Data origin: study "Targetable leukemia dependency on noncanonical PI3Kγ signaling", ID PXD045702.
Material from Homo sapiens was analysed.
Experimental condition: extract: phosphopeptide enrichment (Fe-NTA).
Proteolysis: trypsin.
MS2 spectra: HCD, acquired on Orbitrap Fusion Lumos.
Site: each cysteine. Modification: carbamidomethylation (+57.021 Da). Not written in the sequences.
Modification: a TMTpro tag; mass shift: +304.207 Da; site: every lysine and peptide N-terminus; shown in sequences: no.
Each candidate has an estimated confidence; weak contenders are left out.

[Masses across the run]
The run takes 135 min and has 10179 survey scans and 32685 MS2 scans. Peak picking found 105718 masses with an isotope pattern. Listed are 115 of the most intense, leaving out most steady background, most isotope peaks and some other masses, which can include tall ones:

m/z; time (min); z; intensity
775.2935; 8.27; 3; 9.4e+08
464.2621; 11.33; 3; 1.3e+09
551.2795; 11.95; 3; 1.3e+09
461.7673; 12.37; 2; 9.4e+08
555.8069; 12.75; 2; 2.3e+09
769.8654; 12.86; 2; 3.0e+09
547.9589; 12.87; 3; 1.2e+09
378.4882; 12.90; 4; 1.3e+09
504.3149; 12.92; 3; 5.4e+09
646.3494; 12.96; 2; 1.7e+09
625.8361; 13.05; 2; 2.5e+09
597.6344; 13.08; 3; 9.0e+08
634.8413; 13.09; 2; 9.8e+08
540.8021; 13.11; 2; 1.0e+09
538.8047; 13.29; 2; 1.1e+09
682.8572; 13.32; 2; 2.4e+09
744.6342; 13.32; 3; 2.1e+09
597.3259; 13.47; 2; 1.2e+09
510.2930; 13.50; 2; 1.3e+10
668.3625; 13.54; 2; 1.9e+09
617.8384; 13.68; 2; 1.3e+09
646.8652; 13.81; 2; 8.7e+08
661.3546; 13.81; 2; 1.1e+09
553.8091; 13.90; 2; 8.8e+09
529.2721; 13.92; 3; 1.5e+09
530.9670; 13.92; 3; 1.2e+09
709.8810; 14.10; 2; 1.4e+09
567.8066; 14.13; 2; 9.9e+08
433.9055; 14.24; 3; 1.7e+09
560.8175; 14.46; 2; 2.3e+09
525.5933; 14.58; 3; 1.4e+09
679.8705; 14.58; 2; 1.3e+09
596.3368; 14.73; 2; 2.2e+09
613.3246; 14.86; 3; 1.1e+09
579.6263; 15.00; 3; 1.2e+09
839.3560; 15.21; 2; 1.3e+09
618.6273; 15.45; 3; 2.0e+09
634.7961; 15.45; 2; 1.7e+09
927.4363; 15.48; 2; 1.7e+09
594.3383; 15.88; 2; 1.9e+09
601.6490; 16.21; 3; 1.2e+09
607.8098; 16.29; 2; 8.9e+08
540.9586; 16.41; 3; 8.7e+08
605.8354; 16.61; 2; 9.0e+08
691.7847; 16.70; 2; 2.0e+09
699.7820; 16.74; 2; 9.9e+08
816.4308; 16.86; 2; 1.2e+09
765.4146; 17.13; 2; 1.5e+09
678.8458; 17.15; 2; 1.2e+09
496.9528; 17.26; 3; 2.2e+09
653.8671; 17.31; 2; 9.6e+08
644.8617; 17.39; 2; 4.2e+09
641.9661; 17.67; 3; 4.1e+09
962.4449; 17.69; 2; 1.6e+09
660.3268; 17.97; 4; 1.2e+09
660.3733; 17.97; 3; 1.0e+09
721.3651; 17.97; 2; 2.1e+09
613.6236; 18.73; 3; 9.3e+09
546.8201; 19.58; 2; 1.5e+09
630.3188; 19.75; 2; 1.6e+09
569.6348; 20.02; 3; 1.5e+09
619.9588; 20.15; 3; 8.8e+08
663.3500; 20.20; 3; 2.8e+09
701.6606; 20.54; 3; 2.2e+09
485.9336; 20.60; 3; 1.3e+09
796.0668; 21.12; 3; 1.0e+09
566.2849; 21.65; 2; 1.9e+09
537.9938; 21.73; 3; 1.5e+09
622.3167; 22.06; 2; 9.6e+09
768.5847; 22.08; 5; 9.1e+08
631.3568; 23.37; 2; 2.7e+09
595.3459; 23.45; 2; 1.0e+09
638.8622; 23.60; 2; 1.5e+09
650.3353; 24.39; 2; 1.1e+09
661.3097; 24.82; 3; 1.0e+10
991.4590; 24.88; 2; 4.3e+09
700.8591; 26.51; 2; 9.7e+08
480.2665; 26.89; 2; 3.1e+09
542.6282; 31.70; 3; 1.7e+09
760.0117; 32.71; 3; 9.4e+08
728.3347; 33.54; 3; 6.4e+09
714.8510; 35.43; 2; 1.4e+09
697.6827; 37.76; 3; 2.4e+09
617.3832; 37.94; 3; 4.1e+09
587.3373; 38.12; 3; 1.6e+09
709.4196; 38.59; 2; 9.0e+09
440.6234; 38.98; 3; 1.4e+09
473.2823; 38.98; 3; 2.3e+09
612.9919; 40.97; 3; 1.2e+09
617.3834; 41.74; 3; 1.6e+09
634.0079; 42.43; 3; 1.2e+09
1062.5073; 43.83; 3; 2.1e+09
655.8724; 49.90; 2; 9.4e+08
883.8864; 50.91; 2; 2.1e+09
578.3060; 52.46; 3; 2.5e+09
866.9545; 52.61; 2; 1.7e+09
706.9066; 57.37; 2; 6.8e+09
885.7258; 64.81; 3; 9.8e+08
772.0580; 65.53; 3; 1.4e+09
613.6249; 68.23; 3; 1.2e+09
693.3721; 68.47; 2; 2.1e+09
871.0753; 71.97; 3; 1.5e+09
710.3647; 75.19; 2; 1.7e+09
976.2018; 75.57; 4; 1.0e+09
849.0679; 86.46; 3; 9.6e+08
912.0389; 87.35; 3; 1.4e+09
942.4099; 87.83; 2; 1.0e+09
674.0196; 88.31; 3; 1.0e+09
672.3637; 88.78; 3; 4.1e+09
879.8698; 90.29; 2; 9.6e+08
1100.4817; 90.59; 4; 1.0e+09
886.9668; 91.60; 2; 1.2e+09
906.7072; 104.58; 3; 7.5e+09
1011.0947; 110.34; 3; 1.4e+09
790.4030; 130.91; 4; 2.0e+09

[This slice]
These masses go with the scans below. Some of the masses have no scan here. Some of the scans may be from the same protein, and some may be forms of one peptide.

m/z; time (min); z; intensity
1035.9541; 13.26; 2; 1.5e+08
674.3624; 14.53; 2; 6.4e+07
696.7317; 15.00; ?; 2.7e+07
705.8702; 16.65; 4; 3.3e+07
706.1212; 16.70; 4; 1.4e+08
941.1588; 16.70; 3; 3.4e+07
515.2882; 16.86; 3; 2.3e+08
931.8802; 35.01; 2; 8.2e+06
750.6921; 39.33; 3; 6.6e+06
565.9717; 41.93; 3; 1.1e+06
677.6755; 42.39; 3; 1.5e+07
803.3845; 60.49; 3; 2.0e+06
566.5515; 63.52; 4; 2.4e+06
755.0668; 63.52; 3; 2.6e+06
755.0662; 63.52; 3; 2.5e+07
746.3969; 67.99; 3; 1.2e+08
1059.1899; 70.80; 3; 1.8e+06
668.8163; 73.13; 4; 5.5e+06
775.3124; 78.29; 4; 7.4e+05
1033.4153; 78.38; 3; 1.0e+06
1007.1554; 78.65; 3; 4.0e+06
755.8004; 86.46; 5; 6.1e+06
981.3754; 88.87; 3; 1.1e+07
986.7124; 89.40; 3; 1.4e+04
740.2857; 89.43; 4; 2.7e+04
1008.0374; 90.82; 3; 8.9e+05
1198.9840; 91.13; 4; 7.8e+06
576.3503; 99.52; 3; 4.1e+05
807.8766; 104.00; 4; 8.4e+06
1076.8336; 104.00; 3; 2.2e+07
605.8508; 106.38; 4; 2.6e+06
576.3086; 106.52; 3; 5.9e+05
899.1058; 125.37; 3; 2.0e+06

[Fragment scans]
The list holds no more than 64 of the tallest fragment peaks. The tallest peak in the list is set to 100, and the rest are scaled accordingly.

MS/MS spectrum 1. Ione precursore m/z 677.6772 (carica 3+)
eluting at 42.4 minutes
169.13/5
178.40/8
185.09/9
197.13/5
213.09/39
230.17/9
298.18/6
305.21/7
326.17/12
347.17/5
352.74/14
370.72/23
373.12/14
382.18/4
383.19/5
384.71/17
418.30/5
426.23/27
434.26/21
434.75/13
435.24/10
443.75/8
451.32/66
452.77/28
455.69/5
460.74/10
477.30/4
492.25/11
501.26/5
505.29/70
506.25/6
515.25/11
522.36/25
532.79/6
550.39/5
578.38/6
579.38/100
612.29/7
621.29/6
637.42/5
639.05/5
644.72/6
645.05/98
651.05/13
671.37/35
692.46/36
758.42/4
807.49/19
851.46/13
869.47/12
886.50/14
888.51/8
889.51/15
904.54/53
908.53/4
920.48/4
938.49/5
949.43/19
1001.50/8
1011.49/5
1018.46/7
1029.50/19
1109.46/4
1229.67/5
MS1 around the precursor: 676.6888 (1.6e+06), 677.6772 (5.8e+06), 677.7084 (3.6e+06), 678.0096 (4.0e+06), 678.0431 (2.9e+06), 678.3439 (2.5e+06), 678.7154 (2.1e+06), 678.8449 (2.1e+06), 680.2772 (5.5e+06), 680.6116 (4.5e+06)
Ions assigned: 451.32 y1 +K, 522.36 y2 +A, 579.38 y3 +G, 692.46 y4 +L, 807.49 y5 +D, 904.54 y6 +P, 452.77 y6(2+), 532.79 y7(2+) +C, 434.26 b1 +E, 505.29 b2 +A, 671.37 b4-98, 869.47 b6-98, 949.43 b6-18, 1029.50 b7-98, 1109.46 b7-18, 477.30 a2, 185.09 int. PD-28, 213.09 int. PD, 326.17 int. PDL, 373.12 int. CPD, 383.19 int. PDLG, 305.21 whole tag
Candidates:
* EAPS(ph)PTCPDLGAK - firm, 99%
Protein: E3 SUMO-protein ligase CBX4 (CBX4, O00257)

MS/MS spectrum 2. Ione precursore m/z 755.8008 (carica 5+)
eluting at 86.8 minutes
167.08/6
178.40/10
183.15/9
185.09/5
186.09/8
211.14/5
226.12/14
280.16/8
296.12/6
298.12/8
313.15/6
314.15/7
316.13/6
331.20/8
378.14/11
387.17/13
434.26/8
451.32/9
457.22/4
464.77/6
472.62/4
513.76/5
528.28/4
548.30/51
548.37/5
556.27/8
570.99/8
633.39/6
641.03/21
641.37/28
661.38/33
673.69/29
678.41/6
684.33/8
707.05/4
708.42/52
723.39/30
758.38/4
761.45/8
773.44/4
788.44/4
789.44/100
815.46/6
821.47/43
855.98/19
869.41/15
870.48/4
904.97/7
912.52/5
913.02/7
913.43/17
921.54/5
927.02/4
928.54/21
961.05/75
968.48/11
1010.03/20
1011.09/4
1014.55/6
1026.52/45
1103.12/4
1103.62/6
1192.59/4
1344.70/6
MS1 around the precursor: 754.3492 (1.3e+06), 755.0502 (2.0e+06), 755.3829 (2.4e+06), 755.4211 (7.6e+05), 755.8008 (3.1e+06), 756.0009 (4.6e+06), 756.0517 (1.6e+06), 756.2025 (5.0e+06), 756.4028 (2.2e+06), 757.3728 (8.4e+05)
Ions assigned: 451.32 y1 +K, 921.54 y5, 708.42 y9(2+), 472.62 y9(3+), 821.47 y11(2+) +PE, 904.97 y12(2+) +S(ph), 1010.03 y14(2+) +PI, 673.69 y14(3+), 434.26 b1 +E, 548.30 b2 +N, 661.38 b3 +L, 789.44 b4 +Q, 1014.55 b6 +PQ, 1344.70 b10, 855.98 y12-98(2+), 912.52 y13-98(2+), 961.05 y14-98(2+), 1103.12 y17-98(2+), 633.39 a3, 761.45 a4, 183.15 int. PI-28, 186.09 int. QG, 211.14 int. PI, 226.12 int. QP, 313.15 int. PQS, 314.15 int. QGQ, 378.14 int. PIS(ph), 556.27 int. PQSSGV, 913.02 y13-98(2+) M+1, 1103.62 y17-98(2+) M+1
Candidates:
* ENLQPQSSGVQGQVPIS(ph)PEPLQRPEMLK - firm, 99%
Protein: CUE domain-containing protein 2 (CUEDC2, Q9H467)

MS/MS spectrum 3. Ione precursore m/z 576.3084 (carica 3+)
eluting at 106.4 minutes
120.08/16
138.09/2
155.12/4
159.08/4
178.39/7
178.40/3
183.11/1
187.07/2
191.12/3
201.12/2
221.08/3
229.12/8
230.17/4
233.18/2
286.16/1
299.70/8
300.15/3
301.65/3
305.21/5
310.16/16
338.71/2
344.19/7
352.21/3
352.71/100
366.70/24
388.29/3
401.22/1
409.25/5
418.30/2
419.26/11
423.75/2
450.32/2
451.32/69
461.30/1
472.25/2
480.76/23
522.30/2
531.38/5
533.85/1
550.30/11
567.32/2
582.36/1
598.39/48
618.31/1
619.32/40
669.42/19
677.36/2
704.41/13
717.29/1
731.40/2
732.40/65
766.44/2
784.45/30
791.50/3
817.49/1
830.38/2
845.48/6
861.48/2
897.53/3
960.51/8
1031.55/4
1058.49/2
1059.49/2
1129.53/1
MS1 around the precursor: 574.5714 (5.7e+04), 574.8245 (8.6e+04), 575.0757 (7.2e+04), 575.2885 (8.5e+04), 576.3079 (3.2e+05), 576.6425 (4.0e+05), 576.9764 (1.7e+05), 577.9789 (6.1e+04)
Ions assigned: 451.32 y1 +K, 598.39 y2 +F, 299.70 y2(2+), 669.42 y3 +A, 784.45 y4 +D, 897.53 y5 +I, 419.26 b1 +N, 550.30 b2 +M, 717.29 b3 +S(ph), 830.38 b4 +I, 1058.49 b6 +ID, 1129.53 b7 +A, 766.44 y4-18, 619.32 b3-98, 732.40 b4-98, 845.48 b5-98, 960.51 b6-98, 1031.55 b7-98, 522.30 a2, 159.08 int. DA-28, 187.07 int. DA, 201.12 int. ID-28, 229.12 int. ID, 300.15 int. IDA, 120.08 Imm-F, 305.21 whole tag, 1059.49 b6 M+1
Candidates:
* NMS(ph)IIDAFK - firm, 99%
Protein: Double-strand break repair protein MRE11 (MRE11, P49959)

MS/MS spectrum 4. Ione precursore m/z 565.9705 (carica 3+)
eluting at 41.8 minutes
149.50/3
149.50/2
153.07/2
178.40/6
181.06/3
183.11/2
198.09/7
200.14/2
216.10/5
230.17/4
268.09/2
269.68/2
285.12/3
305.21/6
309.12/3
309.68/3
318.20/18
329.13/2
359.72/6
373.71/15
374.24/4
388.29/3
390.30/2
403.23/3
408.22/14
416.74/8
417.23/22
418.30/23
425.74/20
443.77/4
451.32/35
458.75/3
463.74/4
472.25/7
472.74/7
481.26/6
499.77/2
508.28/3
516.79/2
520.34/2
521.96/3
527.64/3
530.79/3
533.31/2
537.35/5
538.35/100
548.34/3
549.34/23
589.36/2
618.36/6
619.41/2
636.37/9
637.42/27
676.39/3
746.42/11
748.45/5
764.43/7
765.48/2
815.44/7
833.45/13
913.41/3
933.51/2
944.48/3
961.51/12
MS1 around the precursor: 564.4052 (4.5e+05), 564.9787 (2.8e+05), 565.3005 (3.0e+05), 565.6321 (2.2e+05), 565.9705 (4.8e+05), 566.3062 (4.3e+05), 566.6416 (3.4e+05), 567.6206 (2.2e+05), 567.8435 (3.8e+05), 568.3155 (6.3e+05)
Ions assigned: 451.32 y1 +K, 538.35 y2 +S, 269.68 y2(2+), 637.42 y3 +V, 765.48 y4 +Q, 418.30 b1 +I, 549.34 b2 +M, 636.37 b3 +S, 764.43 b4 +Q, 520.34 y2-18, 619.41 y3-18, 748.45 y4-17, 374.24 y4-18(2+), 618.36 b3-18, 746.42 b4-18, 833.45 b5-98, 913.41 b5-18, 961.51 b6-98, 390.30 a1, 198.09 int. SQ-18, 216.10 int. SQ, 305.21 whole tag
Candidates:
* IMSQS(ph)QVSK - fair, 70%
* IMS(ph)QSQVSK - speculative, 30%
Protein: Double-strand break repair protein MRE11 (MRE11, P49959)

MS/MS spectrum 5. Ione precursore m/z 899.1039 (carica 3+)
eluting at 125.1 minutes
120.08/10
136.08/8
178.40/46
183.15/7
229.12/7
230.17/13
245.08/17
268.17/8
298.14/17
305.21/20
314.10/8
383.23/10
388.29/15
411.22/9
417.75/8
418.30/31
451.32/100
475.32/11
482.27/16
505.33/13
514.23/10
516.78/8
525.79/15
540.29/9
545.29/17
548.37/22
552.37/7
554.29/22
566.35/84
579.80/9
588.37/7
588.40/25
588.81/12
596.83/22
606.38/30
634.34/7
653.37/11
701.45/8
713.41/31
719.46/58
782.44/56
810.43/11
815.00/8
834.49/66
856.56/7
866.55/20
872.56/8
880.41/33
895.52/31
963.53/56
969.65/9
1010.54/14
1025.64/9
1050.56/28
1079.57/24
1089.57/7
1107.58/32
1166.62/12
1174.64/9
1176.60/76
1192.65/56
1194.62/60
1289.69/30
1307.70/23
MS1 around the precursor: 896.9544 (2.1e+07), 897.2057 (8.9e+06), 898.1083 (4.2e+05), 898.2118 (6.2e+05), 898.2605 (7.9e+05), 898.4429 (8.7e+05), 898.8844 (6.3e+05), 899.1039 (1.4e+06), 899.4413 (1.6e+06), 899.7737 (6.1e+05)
Ions assigned: 451.32 y1 +K, 566.35 y2 +D, 713.41 y3 +F, 880.41 y4 +S(ph), 418.30 b1 +L, 505.33 b2 +S, 606.38 b3 +T, 719.46 b4 +I, 834.49 b5 +D, 963.53 b6 +E, 1050.56 b7 +S, 1107.58 b8 +G, 1194.62 b9 +S, 1307.70 b10 +I, 782.44 y4-98, 895.52 y5-98, 1010.54 y6-98, 588.37 b3-18, 701.45 b4-18, 1089.57 b8-18, 1176.60 b9-18, 1289.69 b10-18, 1166.62 a9, 229.12 int. ID, 245.08 int. DE, 120.08 Imm-F, 305.21 whole tag
Candidates:
* LSTIDESGSILS(ph)DIS(ph)FDK - firm, 99%
Protein: Rac GTPase-activating protein 1 (RACGAP1, Q9H0H5)

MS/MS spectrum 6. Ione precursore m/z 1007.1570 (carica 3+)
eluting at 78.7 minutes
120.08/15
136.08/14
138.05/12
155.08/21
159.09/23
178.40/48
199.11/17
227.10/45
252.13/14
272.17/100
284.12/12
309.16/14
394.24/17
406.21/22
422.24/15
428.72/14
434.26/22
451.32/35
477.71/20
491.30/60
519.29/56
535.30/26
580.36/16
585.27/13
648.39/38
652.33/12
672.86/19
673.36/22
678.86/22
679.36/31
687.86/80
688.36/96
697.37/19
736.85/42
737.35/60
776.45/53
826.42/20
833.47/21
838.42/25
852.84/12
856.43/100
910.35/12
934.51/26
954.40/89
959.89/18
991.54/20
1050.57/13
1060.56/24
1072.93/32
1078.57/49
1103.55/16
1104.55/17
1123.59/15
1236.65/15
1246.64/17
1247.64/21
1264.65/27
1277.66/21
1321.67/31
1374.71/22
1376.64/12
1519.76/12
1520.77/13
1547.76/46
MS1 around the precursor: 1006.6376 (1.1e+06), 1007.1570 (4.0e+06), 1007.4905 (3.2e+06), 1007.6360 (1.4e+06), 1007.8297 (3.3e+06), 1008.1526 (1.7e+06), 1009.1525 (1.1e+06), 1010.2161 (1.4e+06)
Ions assigned: 272.17 y2 +PR, 954.40 y8, 477.71 y8(2+), 736.85 y14(2+), 434.26 b1 +E, 535.30 b2 +T, 648.39 b3 +I, 776.45 b4 +Q, 833.47 b5 +G, 934.51 b6 +T, 991.54 b7 +G, 1078.57 b8 +S, 1264.65 b9 +W, 1321.67 b10 +G, 1547.76 b12 +PE, 856.43 y8-98, 428.72 y8-98(2+), 1123.59 y11-98, 1277.66 y13-98, 1374.71 y14-98, 687.86 y14-98(2+), 1060.56 b8-18, 1246.64 b9-18, 1050.57 a8, 1236.65 a9, 1519.76 a12, 155.08 int. GP, 199.11 int. PE-28, 227.10 int. PE, 252.13 int. PPG, 284.12 int. GPE, 309.16 int. PGPG, 406.21 int. PPGPG, 422.24 int. PGPGI, 519.29 int. PPGPGI, 136.08 Imm-Y, 159.09 Imm-W, 688.36 y14-98(2+) M+1, 737.35 y14(2+) M+1, 1247.64 b9-18 M+1, 1520.77 a12 M+1
Candidates:
* ETIQGTGSWGPEPPGPGIPPAYSS(ph)PR - good, 85%
* ETIQGTGSWGPEPPGPGIPPAYS(ph)SPR - speculative, 15%
Protein: Sentrin-specific protease 3 (SENP3, Q9H4L4)

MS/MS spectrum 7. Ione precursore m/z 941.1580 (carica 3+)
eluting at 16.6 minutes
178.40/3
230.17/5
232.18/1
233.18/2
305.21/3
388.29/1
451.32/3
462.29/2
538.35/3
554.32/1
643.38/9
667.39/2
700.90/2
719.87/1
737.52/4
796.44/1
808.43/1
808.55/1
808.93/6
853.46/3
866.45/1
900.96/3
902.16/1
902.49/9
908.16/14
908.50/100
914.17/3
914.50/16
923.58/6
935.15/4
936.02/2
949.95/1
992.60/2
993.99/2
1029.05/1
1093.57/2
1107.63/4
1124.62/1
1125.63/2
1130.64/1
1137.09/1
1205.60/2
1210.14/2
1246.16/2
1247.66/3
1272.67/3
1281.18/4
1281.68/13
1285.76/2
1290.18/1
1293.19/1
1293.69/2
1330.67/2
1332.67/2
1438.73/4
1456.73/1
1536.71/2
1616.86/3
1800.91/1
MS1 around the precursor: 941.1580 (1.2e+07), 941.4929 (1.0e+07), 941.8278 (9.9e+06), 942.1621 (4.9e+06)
Ions assigned: 451.32 y1 +K, 538.35 y2 +S, 667.39 y3 +E, 796.44 y4 +E, 853.46 y5 +G, 1285.76 y6 +K, 643.38 y6(2+), 700.90 y7(2+) +D, 1616.86 y9 +SE, 808.93 y9(2+), 866.45 y10(2+) +D, 949.95 y11(2+) +S(ph), 737.52 b1 +K, 808.55 b2 +A, 923.58 b3 +D, 462.29 b3(2+), 1205.60 b5 +S(ph)D, 1536.71 b8 +SED, 1800.91 y11-98, 900.96 y11-98(2+), 993.99 y13-98(2+), 992.60 b4-98, 1107.63 b5-98, 554.32 b5-98(2+), 1438.73 b8-98, 719.87 b8-98(2+), 936.02 b9-98(2+), 1029.05 b11-98(2+), 1093.57 b12-98(2+), 1137.09 b13-98(2+), 908.50 p-98(3+), 935.15 p-18(3+), 305.21 whole tag
Candidates:
* KADS(ph)DSEDKGEESK - good, 90%

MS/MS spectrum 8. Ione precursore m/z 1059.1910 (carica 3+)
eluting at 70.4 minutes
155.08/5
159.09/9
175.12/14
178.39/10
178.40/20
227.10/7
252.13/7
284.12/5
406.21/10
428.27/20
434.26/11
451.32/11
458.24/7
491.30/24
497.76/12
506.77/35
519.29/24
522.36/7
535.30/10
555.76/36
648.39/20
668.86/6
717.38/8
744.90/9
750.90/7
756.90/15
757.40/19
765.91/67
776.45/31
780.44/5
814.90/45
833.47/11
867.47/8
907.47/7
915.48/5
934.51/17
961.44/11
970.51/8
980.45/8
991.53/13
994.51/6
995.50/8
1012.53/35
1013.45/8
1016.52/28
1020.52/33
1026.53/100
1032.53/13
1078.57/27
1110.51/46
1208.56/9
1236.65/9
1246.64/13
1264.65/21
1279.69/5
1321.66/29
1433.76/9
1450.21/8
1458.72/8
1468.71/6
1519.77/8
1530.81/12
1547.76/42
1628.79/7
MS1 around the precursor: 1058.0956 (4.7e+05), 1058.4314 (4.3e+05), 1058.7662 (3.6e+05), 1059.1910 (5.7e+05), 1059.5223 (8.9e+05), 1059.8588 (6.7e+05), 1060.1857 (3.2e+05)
Compared with scan 6, the neutral mass is about 156.10 Da heavier. The peaks in common include that scan's b4, b5, b6, b7, b8, b9, b10 and b12. Shifted by that mass, divided by the ion's charge: that scan's y2 to 428.27 (y3 here), y8 to 1110.51 (y9 here), y8(2+) to 555.76 (y9(2+) here), y14(2+) to 814.90 (y15(2+) here).
Ions assigned: 175.12 y1 +R, 428.27 y3 +PR, 1013.45 y8, 1110.51 y9 +P, 555.76 y9(2+), 1628.79 y15, 814.90 y15(2+), 434.26 b1 +E, 535.30 b2 +T, 648.39 b3 +I, 776.45 b4 +Q, 833.47 b5 +G, 934.51 b6 +T, 991.53 b7 +G, 1078.57 b8 +S, 1264.65 b9 +W, 1321.66 b10 +G, 1547.76 b12 +PE, 915.48 y8-98, 458.24 y8-98(2+), 1012.53 y9-98, 506.77 y9-98(2+), 1279.69 y12-98, 668.86 y13-98(2+), 1433.76 y14-98, 717.38 y14-98(2+), 1530.81 y15-98, 765.91 y15-98(2+), 907.47 y18-98(2+), 1246.64 b9-18, 1236.65 a9, 1519.77 a12, 1026.53 p-98(3+), 155.08 int. GP, 227.10 int. PE, 252.13 int. PPG, 284.12 int. GPE, 406.21 int. PPGPG, 519.29 int. PPGPGI, 159.09 Imm-W
Candidates:
* ETIQGTGSWGPEPPGPGIPPAYSS(ph)PRR - fair, 75%
* ETIQGTGSWGPEPPGPGIPPAYS(ph)SPRR - speculative, 25%
Protein: Sentrin-specific protease 3 (SENP3, Q9H4L4)

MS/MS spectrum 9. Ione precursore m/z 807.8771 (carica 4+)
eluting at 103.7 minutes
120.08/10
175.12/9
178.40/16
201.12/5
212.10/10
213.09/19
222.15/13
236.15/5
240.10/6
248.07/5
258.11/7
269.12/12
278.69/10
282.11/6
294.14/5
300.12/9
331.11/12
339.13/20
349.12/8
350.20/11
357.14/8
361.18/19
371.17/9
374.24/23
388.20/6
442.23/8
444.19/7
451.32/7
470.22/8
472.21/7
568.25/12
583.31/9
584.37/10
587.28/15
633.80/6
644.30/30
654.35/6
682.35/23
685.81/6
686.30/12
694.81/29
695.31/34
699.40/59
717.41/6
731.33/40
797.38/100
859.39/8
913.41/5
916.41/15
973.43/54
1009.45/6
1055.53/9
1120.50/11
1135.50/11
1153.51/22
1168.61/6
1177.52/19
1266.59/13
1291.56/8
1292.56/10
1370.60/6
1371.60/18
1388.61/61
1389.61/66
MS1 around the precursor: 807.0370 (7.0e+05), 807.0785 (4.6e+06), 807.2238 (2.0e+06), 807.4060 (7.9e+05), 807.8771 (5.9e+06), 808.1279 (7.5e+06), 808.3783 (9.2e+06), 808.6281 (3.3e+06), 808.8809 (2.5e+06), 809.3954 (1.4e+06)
Ions assigned: 175.12 y1 +R, 361.18 y3 +GE, 587.28 y5 +PE, 294.14 y5(2+), 644.30 y6 +G, 731.33 y7 +S, 859.39 y8 +Q, 916.41 y9 +G, 973.43 y10 +G, 1120.50 y11 +F, 1177.52 y12 +G, 1291.56 y13 +N, 1388.61 y14 +P, 694.81 y14(2+), 472.21 b1 +S(ph), 682.35 b3 +PL, 797.38 b4 +D, 1009.45 b6 +PD, 1153.51 b8 +SG, 1266.59 b9 +L, 1370.60 y14-18, 1371.60 y14-17, 685.81 y14-18(2+), 686.30 y14-17(2+), 584.37 b3-98, 699.40 b4-98, 1055.53 b8-98, 1135.50 b8-18, 1168.61 b9-98, 654.35 a3, 201.12 int. LS, 212.10 int. PN, 213.09 int. DP, 248.07 int. SC, 269.12 int. PNG, 282.11 int. PDS-18, 300.12 int. PDS, 331.11 int. SCT-18, 349.12 int. SCT, 357.14 int. PDSG, 470.22 int. PDSGL, 583.31 int. PDSGLL, 120.08 Imm-F, 695.31 y14(2+) M+1, 1292.56 y13 M+1, 1389.61 y14 M+1
Candidates:
* S(ph)PLDPDSGLLSCTLPNGFGGQSGPEGER - firm, 99%
Protein: Sentrin-specific protease 3 (SENP3, Q9H4L4)

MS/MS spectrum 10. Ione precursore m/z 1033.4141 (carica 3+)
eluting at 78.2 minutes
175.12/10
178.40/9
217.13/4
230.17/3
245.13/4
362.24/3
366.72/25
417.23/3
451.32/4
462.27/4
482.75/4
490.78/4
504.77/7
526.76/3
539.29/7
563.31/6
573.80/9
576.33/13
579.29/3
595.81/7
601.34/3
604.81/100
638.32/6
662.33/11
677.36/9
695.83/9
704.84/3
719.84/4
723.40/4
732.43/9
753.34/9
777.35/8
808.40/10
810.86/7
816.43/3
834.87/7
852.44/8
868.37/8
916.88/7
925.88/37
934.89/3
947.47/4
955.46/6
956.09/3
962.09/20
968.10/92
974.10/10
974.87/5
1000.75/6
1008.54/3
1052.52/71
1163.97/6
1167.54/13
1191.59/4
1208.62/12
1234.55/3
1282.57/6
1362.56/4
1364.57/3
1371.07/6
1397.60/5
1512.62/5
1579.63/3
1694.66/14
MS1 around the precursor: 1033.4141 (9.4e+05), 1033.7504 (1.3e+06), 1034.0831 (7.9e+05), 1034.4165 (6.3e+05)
Ions assigned: 175.12 y1 +R, 417.23 y7(2+), 482.75 y8(2+) +M, 1208.62 y10 +PF, 604.81 y10(2+), 662.33 y11(2+) +D, 719.84 y12(2+) +D, 777.35 y13(2+) +D, 834.87 y14(2+) +D, 362.24 b1 +G, 576.33 b3 +VD, 723.40 b4 +F, 852.44 b5 +E, 601.34 y5-17, 816.43 y7-17, 947.47 y8-17, 1191.59 y10-17, 595.81 y10-18(2+), 1000.75 p-98(3+)
Candidates:
* GVDFES(ph)S(ph)EDDDDDPFMNTSSLRR - firm, 99%
Protein: Double-strand break repair protein MRE11 (MRE11, P49959)

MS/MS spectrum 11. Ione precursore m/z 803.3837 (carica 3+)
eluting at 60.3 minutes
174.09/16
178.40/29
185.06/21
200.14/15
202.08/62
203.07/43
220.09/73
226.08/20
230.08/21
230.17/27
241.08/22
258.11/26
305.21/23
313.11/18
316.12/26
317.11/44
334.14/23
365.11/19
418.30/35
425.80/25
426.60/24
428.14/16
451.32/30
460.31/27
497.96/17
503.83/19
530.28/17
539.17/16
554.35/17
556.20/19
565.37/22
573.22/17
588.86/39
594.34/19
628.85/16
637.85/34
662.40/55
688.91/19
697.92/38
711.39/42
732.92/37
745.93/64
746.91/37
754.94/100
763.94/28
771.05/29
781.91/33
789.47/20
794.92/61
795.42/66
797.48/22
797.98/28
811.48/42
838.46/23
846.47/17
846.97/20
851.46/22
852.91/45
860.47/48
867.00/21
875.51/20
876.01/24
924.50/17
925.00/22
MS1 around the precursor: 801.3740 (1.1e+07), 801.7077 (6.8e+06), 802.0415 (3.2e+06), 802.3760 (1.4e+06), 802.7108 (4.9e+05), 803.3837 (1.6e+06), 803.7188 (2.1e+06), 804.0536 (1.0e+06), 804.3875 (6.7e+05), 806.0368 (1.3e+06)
Ions assigned: 220.09 y2 +SN, 334.14 y3 +N, 418.30 b1 +L, 425.80 b2(2+) +K, 852.91 b9(2+), 202.08 y2-18, 203.07 y2-17, 316.12 y3-18, 317.11 y3-17, 573.22 y5-18, 460.31 b3-98(2+), 503.83 b4-98(2+), 554.35 b5-98(2+), 594.34 b5-18(2+), 637.85 b6-98(2+), 711.39 b7-98(2+), 746.91 b8-98(2+), 860.47 b10-98(2+), 924.50 b11-98(2+), 305.21 whole tag, 925.00 b11-98(2+) M+1
Candidates:
* LKS(ph)STS(ph)FANIQENSN - tentative, 60%
* LKS(ph)ST(ph)SFANIQENSN - speculative, 20%
* LKSS(ph)TS(ph)FANIQENSN - speculative, 10%
Protein: Osteopetrosis-associated transmembrane protein 1 (OSTM1, Q86WC4)

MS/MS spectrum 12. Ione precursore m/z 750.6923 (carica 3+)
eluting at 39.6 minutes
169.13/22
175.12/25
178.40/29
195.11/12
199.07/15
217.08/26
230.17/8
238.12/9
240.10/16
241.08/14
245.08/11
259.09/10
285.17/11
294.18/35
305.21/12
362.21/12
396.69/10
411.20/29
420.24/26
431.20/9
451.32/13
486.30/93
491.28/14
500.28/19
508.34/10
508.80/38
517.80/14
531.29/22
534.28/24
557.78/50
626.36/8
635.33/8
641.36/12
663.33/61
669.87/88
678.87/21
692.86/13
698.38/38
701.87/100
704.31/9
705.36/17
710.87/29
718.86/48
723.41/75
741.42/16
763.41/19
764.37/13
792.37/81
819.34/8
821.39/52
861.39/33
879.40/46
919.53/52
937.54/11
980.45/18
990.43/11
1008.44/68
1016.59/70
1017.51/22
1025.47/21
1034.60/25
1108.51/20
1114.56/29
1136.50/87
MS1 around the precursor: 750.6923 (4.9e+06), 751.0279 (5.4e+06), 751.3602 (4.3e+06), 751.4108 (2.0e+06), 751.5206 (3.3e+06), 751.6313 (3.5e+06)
Ions assigned: 175.12 y1 +R, 486.30 y4 +PTL, 821.39 y7 +PGT(ph), 411.20 y7(2+), 1017.51 y9 +PV, 1114.56 y10 +P, 557.78 y10(2+), 420.24 b1 +D, 534.28 b2 +N, 663.33 b3 +E, 792.37 b4 +E, 879.40 b5 +S, 1008.44 b6 +E, 1136.50 b7 +Q, 285.17 y5-98(2+), 626.36 y6-98, 723.41 y7-98, 362.21 y7-98(2+), 919.53 y9-98, 1016.59 y10-98, 508.80 y10-98(2+), 861.39 b5-18, 990.43 b6-18, 635.33 a3, 764.37 a4, 980.45 a6, 1108.51 a7, 195.11 int. PP, 199.07 int. ES-18, 217.08 int. ES, 241.08 int. EE-18, 259.09 int. EE, 294.18 int. PPV, 305.21 whole tag
Candidates:
* DNEESEQPPVPGT(ph)PTLR - firm, 99%
Protein: ATP-binding cassette sub-family C member 4 (ABCC4, O15439)

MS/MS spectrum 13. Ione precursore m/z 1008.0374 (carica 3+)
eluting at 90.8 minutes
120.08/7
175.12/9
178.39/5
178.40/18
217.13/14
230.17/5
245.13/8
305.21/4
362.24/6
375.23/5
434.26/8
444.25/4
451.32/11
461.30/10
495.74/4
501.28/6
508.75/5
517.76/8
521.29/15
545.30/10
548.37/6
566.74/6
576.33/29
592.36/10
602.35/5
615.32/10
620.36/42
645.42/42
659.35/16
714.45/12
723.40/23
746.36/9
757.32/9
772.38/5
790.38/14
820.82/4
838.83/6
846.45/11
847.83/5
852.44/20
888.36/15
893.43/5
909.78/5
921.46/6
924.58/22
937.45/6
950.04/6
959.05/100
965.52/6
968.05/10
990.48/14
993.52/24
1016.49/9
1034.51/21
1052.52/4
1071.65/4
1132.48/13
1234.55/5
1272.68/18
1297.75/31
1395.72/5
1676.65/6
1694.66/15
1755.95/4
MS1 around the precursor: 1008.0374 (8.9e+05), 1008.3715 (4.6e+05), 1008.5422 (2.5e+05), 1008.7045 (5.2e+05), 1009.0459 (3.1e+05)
Against scan 10, the neutral mass is about 76.13 Da lighter. Recurring here: that scan's b1, b3, b4, b5 and y1. Moved by the same mass, divided by the ion's charge: that scan's y10 to 1132.48 (y9 here), y10(2+) to 566.74 (y9(2+) here).
Ions assigned: 175.12 y1 +R, 375.23 y3 +SL, 757.32 y6 +NTS(ph), 888.36 y7 +M, 1132.48 y9 +PF, 566.74 y9(2+), 362.24 b1 +G, 461.30 b2 +V, 576.33 b3 +D, 723.40 b4 +F, 852.44 b5 +E, 444.25 y4-98, 545.30 y5-98, 659.35 y6-98, 790.38 y7-98, 937.45 y8-98, 1034.51 y9-98, 517.76 y9-98(2+), 921.46 b6-98, 120.08 Imm-F, 305.21 whole tag
Candidates:
* GVDFES(ph)S(ph)EDDDDDPFMNTS(ph)SLR - good, 85%
* anything else - speculative, 15%
Protein: Double-strand break repair protein MRE11 (MRE11, P49959)

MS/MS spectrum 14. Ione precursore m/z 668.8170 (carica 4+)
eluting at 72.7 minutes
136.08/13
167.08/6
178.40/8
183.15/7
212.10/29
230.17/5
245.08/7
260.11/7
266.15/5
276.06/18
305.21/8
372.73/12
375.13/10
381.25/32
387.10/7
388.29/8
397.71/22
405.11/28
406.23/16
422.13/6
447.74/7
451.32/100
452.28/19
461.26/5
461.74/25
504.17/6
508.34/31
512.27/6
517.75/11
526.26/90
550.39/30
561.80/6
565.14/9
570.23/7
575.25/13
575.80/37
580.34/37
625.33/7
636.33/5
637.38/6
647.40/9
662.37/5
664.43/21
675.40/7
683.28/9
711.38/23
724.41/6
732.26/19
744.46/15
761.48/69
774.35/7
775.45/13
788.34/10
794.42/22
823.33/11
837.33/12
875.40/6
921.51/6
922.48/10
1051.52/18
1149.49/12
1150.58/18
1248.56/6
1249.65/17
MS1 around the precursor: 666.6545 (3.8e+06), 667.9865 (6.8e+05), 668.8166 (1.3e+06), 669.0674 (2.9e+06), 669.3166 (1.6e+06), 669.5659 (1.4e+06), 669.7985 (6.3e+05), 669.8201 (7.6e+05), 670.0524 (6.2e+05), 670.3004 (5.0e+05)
Ions assigned: 451.32 y1 +K, 550.39 y2 +V, 664.43 y3 +N, 761.48 y4 +P, 381.25 y4(2+), 921.51 y5 +C, 461.26 y5(2+), 452.28 b1 +F, 580.34 b2 +Q, 711.38 b3 +M, 1149.49 b6 +T(ph)QE, 1248.56 b7 +V, 647.40 y3-17, 744.46 y4-17, 372.73 y4-17(2+), 794.42 b4-98, 922.48 b5-98, 1051.52 b6-98, 1150.58 b7-98, 1249.65 b8-98, 212.10 int. PN, 245.08 int. DE, 260.11 int. QM, 276.06 int. CD, 375.13 int. VCD, 387.10 int. CDE-18, 405.11 int. CDE, 504.17 int. VCDE, 565.14 int. CDEC, 305.21 whole tag
Candidates:
* FQMT(ph)QEVVCDECPNVK - firm, 99%
Protein: DnaJ homolog subfamily B member 11 (DNAJB11, Q9UBS4)

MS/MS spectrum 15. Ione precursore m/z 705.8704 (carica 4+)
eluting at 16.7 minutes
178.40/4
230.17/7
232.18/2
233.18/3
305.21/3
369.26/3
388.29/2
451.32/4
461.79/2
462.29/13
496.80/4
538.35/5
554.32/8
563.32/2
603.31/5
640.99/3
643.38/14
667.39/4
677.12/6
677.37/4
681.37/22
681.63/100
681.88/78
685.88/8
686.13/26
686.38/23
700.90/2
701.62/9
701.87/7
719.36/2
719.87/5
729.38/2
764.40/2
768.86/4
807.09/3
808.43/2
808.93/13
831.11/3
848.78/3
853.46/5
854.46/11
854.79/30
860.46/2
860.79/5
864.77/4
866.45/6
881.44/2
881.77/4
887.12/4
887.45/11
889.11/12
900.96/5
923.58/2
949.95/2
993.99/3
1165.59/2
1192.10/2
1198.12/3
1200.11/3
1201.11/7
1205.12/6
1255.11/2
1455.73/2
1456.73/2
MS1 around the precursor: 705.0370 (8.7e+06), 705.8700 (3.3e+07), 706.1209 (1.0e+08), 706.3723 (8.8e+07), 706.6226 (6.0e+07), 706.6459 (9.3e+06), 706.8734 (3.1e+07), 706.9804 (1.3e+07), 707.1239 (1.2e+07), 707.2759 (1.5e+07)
Ions assigned: 451.32 y1 +K, 538.35 y2 +S, 496.80 y6(2+), 554.32 y7(2+) +D, 1165.59 y14(2+), 923.58 b2 +WK, 462.29 b2(2+), 603.31 b4(2+) +S(ph)D, 681.37 p-98(4+)
Candidates:
* WKS(ph)DYPM(ox)TDGQLRSK - speculative, 35%
* WKSDY(ph)PM(ox)TDGQLRSK - speculative, 35%
* WKSDYPM(ox)T(ph)DGQLRSK - speculative, 20%
Protein: Ubiquitin domain-containing protein 1 (UBTD1, Q9HAC8) (or a close relative)

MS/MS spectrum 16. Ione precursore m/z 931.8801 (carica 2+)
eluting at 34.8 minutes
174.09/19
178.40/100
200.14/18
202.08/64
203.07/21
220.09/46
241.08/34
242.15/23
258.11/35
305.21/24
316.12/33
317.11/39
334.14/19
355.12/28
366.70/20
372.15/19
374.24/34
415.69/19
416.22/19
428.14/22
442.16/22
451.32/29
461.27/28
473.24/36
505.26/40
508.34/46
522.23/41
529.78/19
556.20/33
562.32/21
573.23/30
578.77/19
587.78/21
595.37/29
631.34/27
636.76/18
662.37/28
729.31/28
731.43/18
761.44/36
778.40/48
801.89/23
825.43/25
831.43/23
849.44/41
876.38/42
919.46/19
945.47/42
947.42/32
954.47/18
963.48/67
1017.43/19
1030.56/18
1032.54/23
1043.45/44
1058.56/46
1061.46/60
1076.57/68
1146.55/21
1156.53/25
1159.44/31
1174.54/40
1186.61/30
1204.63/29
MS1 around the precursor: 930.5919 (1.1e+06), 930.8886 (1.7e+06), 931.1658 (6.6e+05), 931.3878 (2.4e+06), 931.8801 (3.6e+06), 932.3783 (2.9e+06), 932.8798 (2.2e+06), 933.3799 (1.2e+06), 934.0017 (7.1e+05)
Ions assigned: 220.09 y2 +SN, 334.14 y3 +N, 1159.44 b7, 202.08 y2-18, 203.07 y2-17, 316.12 y3-18, 317.11 y3-17, 573.23 y5-18, 461.27 b2-98, 562.32 b3-98, 729.31 b4-98, 876.38 b5-98, 947.42 b6-98, 1061.46 b7-98, 1174.54 b8-98, 372.15 int. QEN, 305.21 whole tag
Candidates:
* S(ph)STS(ph)FANIQENSN - tentative, 60%
* SS(ph)TS(ph)FANIQENSN - speculative, 30%
* SST(ph)S(ph)FANIQENSN - speculative, 5%
Protein: Osteopetrosis-associated transmembrane protein 1 (OSTM1, Q86WC4)

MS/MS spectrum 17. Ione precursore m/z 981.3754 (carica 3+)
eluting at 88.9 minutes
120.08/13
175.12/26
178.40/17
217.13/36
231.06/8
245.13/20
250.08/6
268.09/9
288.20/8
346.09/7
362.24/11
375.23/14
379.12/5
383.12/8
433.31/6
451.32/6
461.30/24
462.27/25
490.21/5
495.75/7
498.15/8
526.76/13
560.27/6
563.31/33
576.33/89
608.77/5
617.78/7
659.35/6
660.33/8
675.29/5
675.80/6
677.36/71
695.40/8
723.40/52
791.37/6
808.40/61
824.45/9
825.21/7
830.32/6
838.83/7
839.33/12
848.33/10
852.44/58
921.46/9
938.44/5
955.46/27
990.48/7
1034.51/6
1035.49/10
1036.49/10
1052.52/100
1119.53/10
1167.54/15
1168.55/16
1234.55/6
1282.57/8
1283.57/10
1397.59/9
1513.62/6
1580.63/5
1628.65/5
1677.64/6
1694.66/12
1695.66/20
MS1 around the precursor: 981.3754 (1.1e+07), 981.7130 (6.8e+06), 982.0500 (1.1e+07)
Compared with scan 13, this peptide measures about 79.99 Da lighter. Recurring here: scan 13's b1, b2, b3, b4, b5, y1 and y3. Moved by the same mass, divided by the ion's charge: that scan's y9 to 1052.52, y9(2+) to 526.76.
Ions assigned: 175.12 y1 +R, 288.20 y2 +L, 375.23 y3 +S, 462.27 y4 +S, 563.31 y5 +T, 677.36 y6 +N, 808.40 y7 +M, 955.46 y8 +F, 1052.52 y9 +P, 526.76 y9(2+), 1167.54 y10 +D, 1282.57 y11 +D, 1397.59 y12 +D, 362.24 b1 +G, 461.30 b2 +V, 576.33 b3 +D, 723.40 b4 +F, 852.44 b5 +E, 659.35 y6-18, 660.33 y6-17, 791.37 y7-17, 938.44 y8-17, 1034.51 y9-18, 1035.49 y9-17, 921.46 b6-98, 433.31 a2, 695.40 a4, 824.45 a5, 217.13 int. PF-28, 231.06 int. DD, 245.13 int. PF, 346.09 int. DDD, 490.21 int. PFMN, 120.08 Imm-F, 1036.49 y9-17 M+1, 1168.55 y10 M+1, 1283.57 y11 M+1
Candidates:
* GVDFES(ph)S(ph)EDDDDDPFMNTSSLR - good, 90%
Protein: Double-strand break repair protein MRE11 (MRE11, P49959)

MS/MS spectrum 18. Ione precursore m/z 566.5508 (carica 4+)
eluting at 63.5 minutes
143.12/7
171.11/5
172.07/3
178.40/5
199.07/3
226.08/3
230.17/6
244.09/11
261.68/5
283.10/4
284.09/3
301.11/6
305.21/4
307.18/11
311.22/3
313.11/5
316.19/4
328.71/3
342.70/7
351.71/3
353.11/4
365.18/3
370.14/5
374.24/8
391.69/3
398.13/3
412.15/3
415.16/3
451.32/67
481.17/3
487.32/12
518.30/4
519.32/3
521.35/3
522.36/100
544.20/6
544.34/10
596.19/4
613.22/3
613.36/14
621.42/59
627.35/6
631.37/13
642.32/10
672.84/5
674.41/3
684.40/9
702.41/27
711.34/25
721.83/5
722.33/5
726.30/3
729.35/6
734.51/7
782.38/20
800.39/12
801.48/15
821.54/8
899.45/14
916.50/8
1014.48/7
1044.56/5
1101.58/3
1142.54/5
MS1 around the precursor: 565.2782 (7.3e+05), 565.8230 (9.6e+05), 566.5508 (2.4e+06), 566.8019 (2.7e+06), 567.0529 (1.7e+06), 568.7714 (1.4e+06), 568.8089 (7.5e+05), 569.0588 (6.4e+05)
Ions assigned: 451.32 y1 +K, 522.36 y2 +A, 261.68 y2(2+), 621.42 y3 +V, 311.22 y3(2+), 734.51 y4 +I, 821.54 y5 +S, 642.32 b3 +S(ph)IG, 729.35 b4 +S, 800.39 b5 +A, 899.45 b6 +V, 1014.48 b7 +D, 1142.54 b8 +Q, 487.32 b2-98, 544.34 b3-98, 631.37 b4-98, 711.34 b4-18, 702.41 b5-98, 782.38 b5-18, 801.48 b6-98, 916.50 b7-98, 1044.56 b8-98, 1101.58 b9-98, 143.12 int. IG-28, 171.11 int. IG, 172.07 int. GN, 244.09 int. DQ, 301.11 int. DQG, 415.16 int. DQGN, 305.21 whole tag
Candidates:
* S(ph)IGSAVDQGNESIVAK - firm, 99%
Protein: Rac GTPase-activating protein 1 (RACGAP1, Q9H0H5)

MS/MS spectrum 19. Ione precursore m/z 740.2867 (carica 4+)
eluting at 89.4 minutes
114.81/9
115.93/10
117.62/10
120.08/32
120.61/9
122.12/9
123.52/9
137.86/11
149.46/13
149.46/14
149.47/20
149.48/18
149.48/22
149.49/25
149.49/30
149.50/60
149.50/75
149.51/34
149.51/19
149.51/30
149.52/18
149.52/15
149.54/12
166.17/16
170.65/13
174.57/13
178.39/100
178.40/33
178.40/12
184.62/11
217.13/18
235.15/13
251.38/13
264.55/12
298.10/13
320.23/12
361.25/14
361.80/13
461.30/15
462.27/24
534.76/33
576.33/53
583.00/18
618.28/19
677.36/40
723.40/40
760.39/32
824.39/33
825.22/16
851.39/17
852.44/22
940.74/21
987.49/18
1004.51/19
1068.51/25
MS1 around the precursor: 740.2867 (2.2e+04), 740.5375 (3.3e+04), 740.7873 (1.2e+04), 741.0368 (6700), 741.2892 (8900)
Relative to scan 17, this peptide measures about 16.01 Da heavier. The peaks in common include scan 17's b2, b3, b4, b5, y4 and y6. Moved by the same mass, divided by the ion's charge: that scan's y7 to 824.39, y9 to 1068.51, y9(2+) to 534.76.
Ions assigned: 462.27 y4, 677.36 y6 +NT, 824.39 y7 +M(ox), 1068.51 y9 +PF, 534.76 y9(2+), 461.30 b2 +GV, 576.33 b3 +D, 723.40 b4 +F, 852.44 b5 +E, 760.39 y7-64, 1004.51 y9-64, 120.08 Imm-F
Candidates:
* GVDFES(ph)S(ph)EDDDDDPFM(ox)NTSSLR - good, 90%
Protein: Double-strand break repair protein MRE11 (MRE11, P49959)

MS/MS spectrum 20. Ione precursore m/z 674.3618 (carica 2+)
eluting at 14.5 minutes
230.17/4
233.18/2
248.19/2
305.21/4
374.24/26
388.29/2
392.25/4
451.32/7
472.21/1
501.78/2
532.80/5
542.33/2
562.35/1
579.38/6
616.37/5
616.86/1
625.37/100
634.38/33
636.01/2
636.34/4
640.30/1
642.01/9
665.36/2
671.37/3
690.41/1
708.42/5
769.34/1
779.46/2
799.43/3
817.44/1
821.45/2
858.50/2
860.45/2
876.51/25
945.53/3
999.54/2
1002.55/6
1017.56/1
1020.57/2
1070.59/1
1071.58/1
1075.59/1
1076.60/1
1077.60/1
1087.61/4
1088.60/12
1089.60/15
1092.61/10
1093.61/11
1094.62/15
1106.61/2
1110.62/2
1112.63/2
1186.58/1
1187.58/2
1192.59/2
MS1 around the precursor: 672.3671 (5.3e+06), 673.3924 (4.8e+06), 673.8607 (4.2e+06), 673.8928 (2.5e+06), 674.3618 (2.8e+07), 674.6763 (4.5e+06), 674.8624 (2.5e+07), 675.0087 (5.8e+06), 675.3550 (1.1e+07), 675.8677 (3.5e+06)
Ions assigned: 451.32 y1 +K, 779.46 y5, 876.51 y6 +P, 472.21 b1 +S(ph), 858.50 y6-18, 799.43 b6-98, 665.36 p-18(2+), 305.21 whole tag
Candidates:
* S(ph)PPGSSK - fair, 70%
* anything else - speculative, 30%
Protein: Uncharacterized protein C12orf60 (C12orf60, Q5U649), if the peptide is right

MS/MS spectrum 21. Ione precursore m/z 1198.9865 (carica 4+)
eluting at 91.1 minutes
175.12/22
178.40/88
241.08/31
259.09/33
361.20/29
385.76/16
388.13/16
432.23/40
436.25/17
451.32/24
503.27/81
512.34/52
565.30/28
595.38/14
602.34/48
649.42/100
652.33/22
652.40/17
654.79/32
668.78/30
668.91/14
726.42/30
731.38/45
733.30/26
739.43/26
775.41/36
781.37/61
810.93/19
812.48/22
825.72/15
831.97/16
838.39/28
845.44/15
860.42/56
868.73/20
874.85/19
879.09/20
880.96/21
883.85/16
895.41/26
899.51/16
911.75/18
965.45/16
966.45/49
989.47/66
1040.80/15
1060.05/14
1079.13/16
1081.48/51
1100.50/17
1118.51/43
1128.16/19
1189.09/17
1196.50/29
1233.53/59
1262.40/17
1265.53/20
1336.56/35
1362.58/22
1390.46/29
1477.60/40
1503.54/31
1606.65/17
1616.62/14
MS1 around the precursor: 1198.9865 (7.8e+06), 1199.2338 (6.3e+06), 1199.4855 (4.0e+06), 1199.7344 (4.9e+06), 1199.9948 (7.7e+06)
Ions assigned: 175.12 y1 +R, 361.20 y2 +W, 432.23 y3 +A, 503.27 y4 +A, 602.34 y5 +V, 731.38 y6 +E, 860.42 y7 +E, 989.47 y8 +E, 1118.51 y9 +E, 1233.53 y10 +D, 1362.58 y11 +E, 1477.60 y12 +D, 1606.65 y13 +E, 1503.54 y24(2+), 385.76 b4(2+), 512.34 b6(2+) +PR, 775.41 b10(2+), 810.93 b11(2+) +A, 1100.50 y9-18, 595.38 b8-98(2+), 668.91 b9-98(2+), 726.42 b10-98(2+), 845.44 b12-98(2+), 880.96 b13-98(2+), 241.08 int. EE-18, 259.09 int. EE, 388.13 int. EEE
Candidates:
* RLPVPRPS(ph)FDAS(ph)AS(ph)EEEEEEEEEEDEDEEEEVAAWR - good, 95%
Protein: Sentrin-specific protease 3 (SENP3, Q9H4L4)

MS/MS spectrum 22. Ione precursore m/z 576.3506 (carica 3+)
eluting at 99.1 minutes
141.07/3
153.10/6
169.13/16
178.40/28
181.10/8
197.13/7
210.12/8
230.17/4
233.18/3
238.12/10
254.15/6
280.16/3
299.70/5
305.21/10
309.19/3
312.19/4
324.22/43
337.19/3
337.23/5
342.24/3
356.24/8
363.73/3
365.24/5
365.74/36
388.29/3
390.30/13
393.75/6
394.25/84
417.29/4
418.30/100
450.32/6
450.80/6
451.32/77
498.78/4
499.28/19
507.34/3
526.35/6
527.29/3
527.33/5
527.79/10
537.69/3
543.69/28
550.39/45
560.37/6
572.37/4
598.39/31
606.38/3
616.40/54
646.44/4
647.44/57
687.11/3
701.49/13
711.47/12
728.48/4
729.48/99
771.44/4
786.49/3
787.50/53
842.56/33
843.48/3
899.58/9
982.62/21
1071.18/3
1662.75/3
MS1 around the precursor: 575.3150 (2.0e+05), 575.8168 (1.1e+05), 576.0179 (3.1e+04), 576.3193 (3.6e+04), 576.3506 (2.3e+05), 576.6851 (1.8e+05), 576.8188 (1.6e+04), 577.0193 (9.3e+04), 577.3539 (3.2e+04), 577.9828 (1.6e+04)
Ions assigned: 451.32 y1 +K, 550.39 y2 +V, 647.44 y3 +P, 324.22 y3(2+), 418.30 b1 +I, 616.40 b3 +PT, 729.48 b4 +L, 842.56 b5 +I, 899.58 b6 +G, 365.74 y4-98(2+), 787.50 y5-98, 394.25 y5-98(2+), 450.80 y6-98(2+), 507.34 y7-98(2+), 606.38 y9-98(2+), 598.39 b3-18, 711.47 b4-18, 982.62 b7-98, 390.30 a1, 701.49 a4, 543.69 p-98(3+), 169.13 int. PV-28, 197.13 int. PV, 312.19 int. PTL, 305.21 whole tag
Candidates:
* IPTLIGT(ph)PVK - firm, 99%
Protein: Rac GTPase-activating protein 1 (RACGAP1, Q9H0H5)

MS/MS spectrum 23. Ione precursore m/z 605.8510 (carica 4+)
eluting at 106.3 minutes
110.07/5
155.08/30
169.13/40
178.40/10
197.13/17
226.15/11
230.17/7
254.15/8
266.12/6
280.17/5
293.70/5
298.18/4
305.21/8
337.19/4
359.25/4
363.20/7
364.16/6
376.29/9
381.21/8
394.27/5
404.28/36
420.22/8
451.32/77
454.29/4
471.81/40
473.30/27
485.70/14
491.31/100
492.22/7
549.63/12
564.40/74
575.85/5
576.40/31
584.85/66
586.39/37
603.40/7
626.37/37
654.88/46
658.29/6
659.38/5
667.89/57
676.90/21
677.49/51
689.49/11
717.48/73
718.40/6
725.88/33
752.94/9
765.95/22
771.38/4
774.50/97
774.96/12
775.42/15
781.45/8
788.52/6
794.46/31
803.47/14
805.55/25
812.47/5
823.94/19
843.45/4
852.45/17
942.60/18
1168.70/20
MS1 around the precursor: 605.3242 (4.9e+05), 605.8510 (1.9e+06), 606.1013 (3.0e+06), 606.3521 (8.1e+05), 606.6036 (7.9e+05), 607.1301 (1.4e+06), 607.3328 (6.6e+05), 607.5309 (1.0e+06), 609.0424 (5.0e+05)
Ions assigned: 451.32 y1 +K, 564.40 y2 +L, 677.49 y3 +L, 805.55 y4 +Q, 942.60 y5 +H, 471.81 y5(2+), 1168.70 y7 +PE, 584.85 y7(2+), 725.88 y9(2+) +TT(ph), 775.42 y10(2+) +V, 823.94 y11(2+) +P, 549.63 y11(3+), 852.45 y12(2+) +G, 404.28 b1 +V, 491.31 b2 +S, 717.48 b4 +LL, 774.50 b5 +G, 788.52 y4-17, 575.85 y7-18(2+), 626.37 y8-98(2+), 676.90 y9-98(2+), 774.96 y11-98(2+), 803.47 y12-98(2+), 843.45 y12-18(2+), 473.30 b2-18, 586.39 b3-18, 376.29 a1, 576.40 a3, 689.49 a4, 155.08 int. GP, 169.13 int. PV-28, 197.13 int. PV, 254.15 int. GPV, 266.12 int. HQ, 280.17 int. PVT-18, 298.18 int. PVT, 364.16 int. PEH, 492.22 int. PEHQ, 110.07 Imm-H, 305.21 whole tag
Candidates:
* VSLLGPVTT(ph)PEHQLLK - firm, 98%
Protein: Rac GTPase-activating protein 1 (RACGAP1, Q9H0H5)

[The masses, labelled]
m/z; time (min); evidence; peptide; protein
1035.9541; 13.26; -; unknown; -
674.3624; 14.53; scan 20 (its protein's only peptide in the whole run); S(ph)PPGSSK (uncertain); C12orf60, if the peptide is right (rests on one peptide)
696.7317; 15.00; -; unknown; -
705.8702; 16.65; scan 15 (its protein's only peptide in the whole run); WKS(ph)DYPM(ox)TDGQLRSK (site uncertain); UBTD1 (or a close relative) (rests on one peptide)
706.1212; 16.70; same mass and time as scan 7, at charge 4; KADS(ph)DSEDKGEESK; -
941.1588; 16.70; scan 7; KADS(ph)DSEDKGEESK; -
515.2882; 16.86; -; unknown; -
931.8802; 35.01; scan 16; S(ph)STS(ph)FANIQENSN (site uncertain); OSTM1
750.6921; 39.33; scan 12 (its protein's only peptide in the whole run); DNEESEQPPVPGT(ph)PTLR; ABCC4 (rests on one peptide)
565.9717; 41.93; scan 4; IMSQS(ph)QVSK (site uncertain); MRE11
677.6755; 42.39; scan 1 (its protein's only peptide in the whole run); EAPS(ph)PTCPDLGAK; CBX4 (rests on one peptide)
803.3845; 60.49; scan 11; LKS(ph)STS(ph)FANIQENSN (site uncertain); OSTM1
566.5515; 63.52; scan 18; S(ph)IGSAVDQGNESIVAK; RACGAP1
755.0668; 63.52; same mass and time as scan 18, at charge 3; S(ph)IGSAVDQGNESIVAK; RACGAP1
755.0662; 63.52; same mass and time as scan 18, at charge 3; S(ph)IGSAVDQGNESIVAK; RACGAP1
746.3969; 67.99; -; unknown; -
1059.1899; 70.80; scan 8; ETIQGTGSWGPEPPGPGIPPAYSS(ph)PRR (site uncertain); SENP3
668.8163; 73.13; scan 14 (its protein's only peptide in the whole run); FQMT(ph)QEVVCDECPNVK; DNAJB11 (rests on one peptide)
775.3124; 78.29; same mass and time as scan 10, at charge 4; GVDFES(ph)S(ph)EDDDDDPFMNTSSLRR; MRE11
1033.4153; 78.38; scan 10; GVDFES(ph)S(ph)EDDDDDPFMNTSSLRR; MRE11
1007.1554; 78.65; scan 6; ETIQGTGSWGPEPPGPGIPPAYSS(ph)PR (site uncertain); SENP3
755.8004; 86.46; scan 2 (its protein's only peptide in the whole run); ENLQPQSSGVQGQVPIS(ph)PEPLQRPEMLK; CUEDC2 (rests on one peptide)
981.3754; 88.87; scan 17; GVDFES(ph)S(ph)EDDDDDPFMNTSSLR; MRE11
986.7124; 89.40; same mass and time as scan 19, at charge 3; GVDFES(ph)S(ph)EDDDDDPFM(ox)NTSSLR; MRE11
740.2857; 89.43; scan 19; GVDFES(ph)S(ph)EDDDDDPFM(ox)NTSSLR; MRE11
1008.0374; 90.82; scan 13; GVDFES(ph)S(ph)EDDDDDPFMNTS(ph)SLR; MRE11
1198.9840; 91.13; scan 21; RLPVPRPS(ph)FDAS(ph)AS(ph)EEEEEEEEEEDEDEEEEVAAWR; SENP3
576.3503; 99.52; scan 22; IPTLIGT(ph)PVK; RACGAP1
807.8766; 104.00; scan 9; S(ph)PLDPDSGLLSCTLPNGFGGQSGPEGER; SENP3
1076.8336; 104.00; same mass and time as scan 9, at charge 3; S(ph)PLDPDSGLLSCTLPNGFGGQSGPEGER; SENP3
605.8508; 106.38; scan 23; VSLLGPVTT(ph)PEHQLLK; RACGAP1
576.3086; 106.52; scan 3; NMS(ph)IIDAFK; MRE11
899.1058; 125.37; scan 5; LSTIDESGSILS(ph)DIS(ph)FDK; RACGAP1

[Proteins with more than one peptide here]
- Scans 3, 4, 10, 13, 17 and 19: 4 peptides of Double-strand break repair protein MRE11 (MRE11, P49959). These scans cover residues 617-625 and 674-705 of its 708 residues.
- Scans 5, 18, 22 and 23: 4 peptides of Rac GTPase-activating protein 1 (RACGAP1, Q9H0H5). These scans cover residues 143-160, 203-218, 336-345 and 572-587 of its 632 residues.
- Scans 6, 8, 9 and 21: 4 peptides of Sentrin-specific protease 3 (SENP3, Q9H4L4). These scans cover residues 3-29, 62-97 and 232-259 of its 574 residues.
- Scans 11 and 16: 2 peptides of Osteopetrosis-associated transmembrane protein 1 (OSTM1, Q86WC4). These scans cover residues 320-334 of its 334 residues.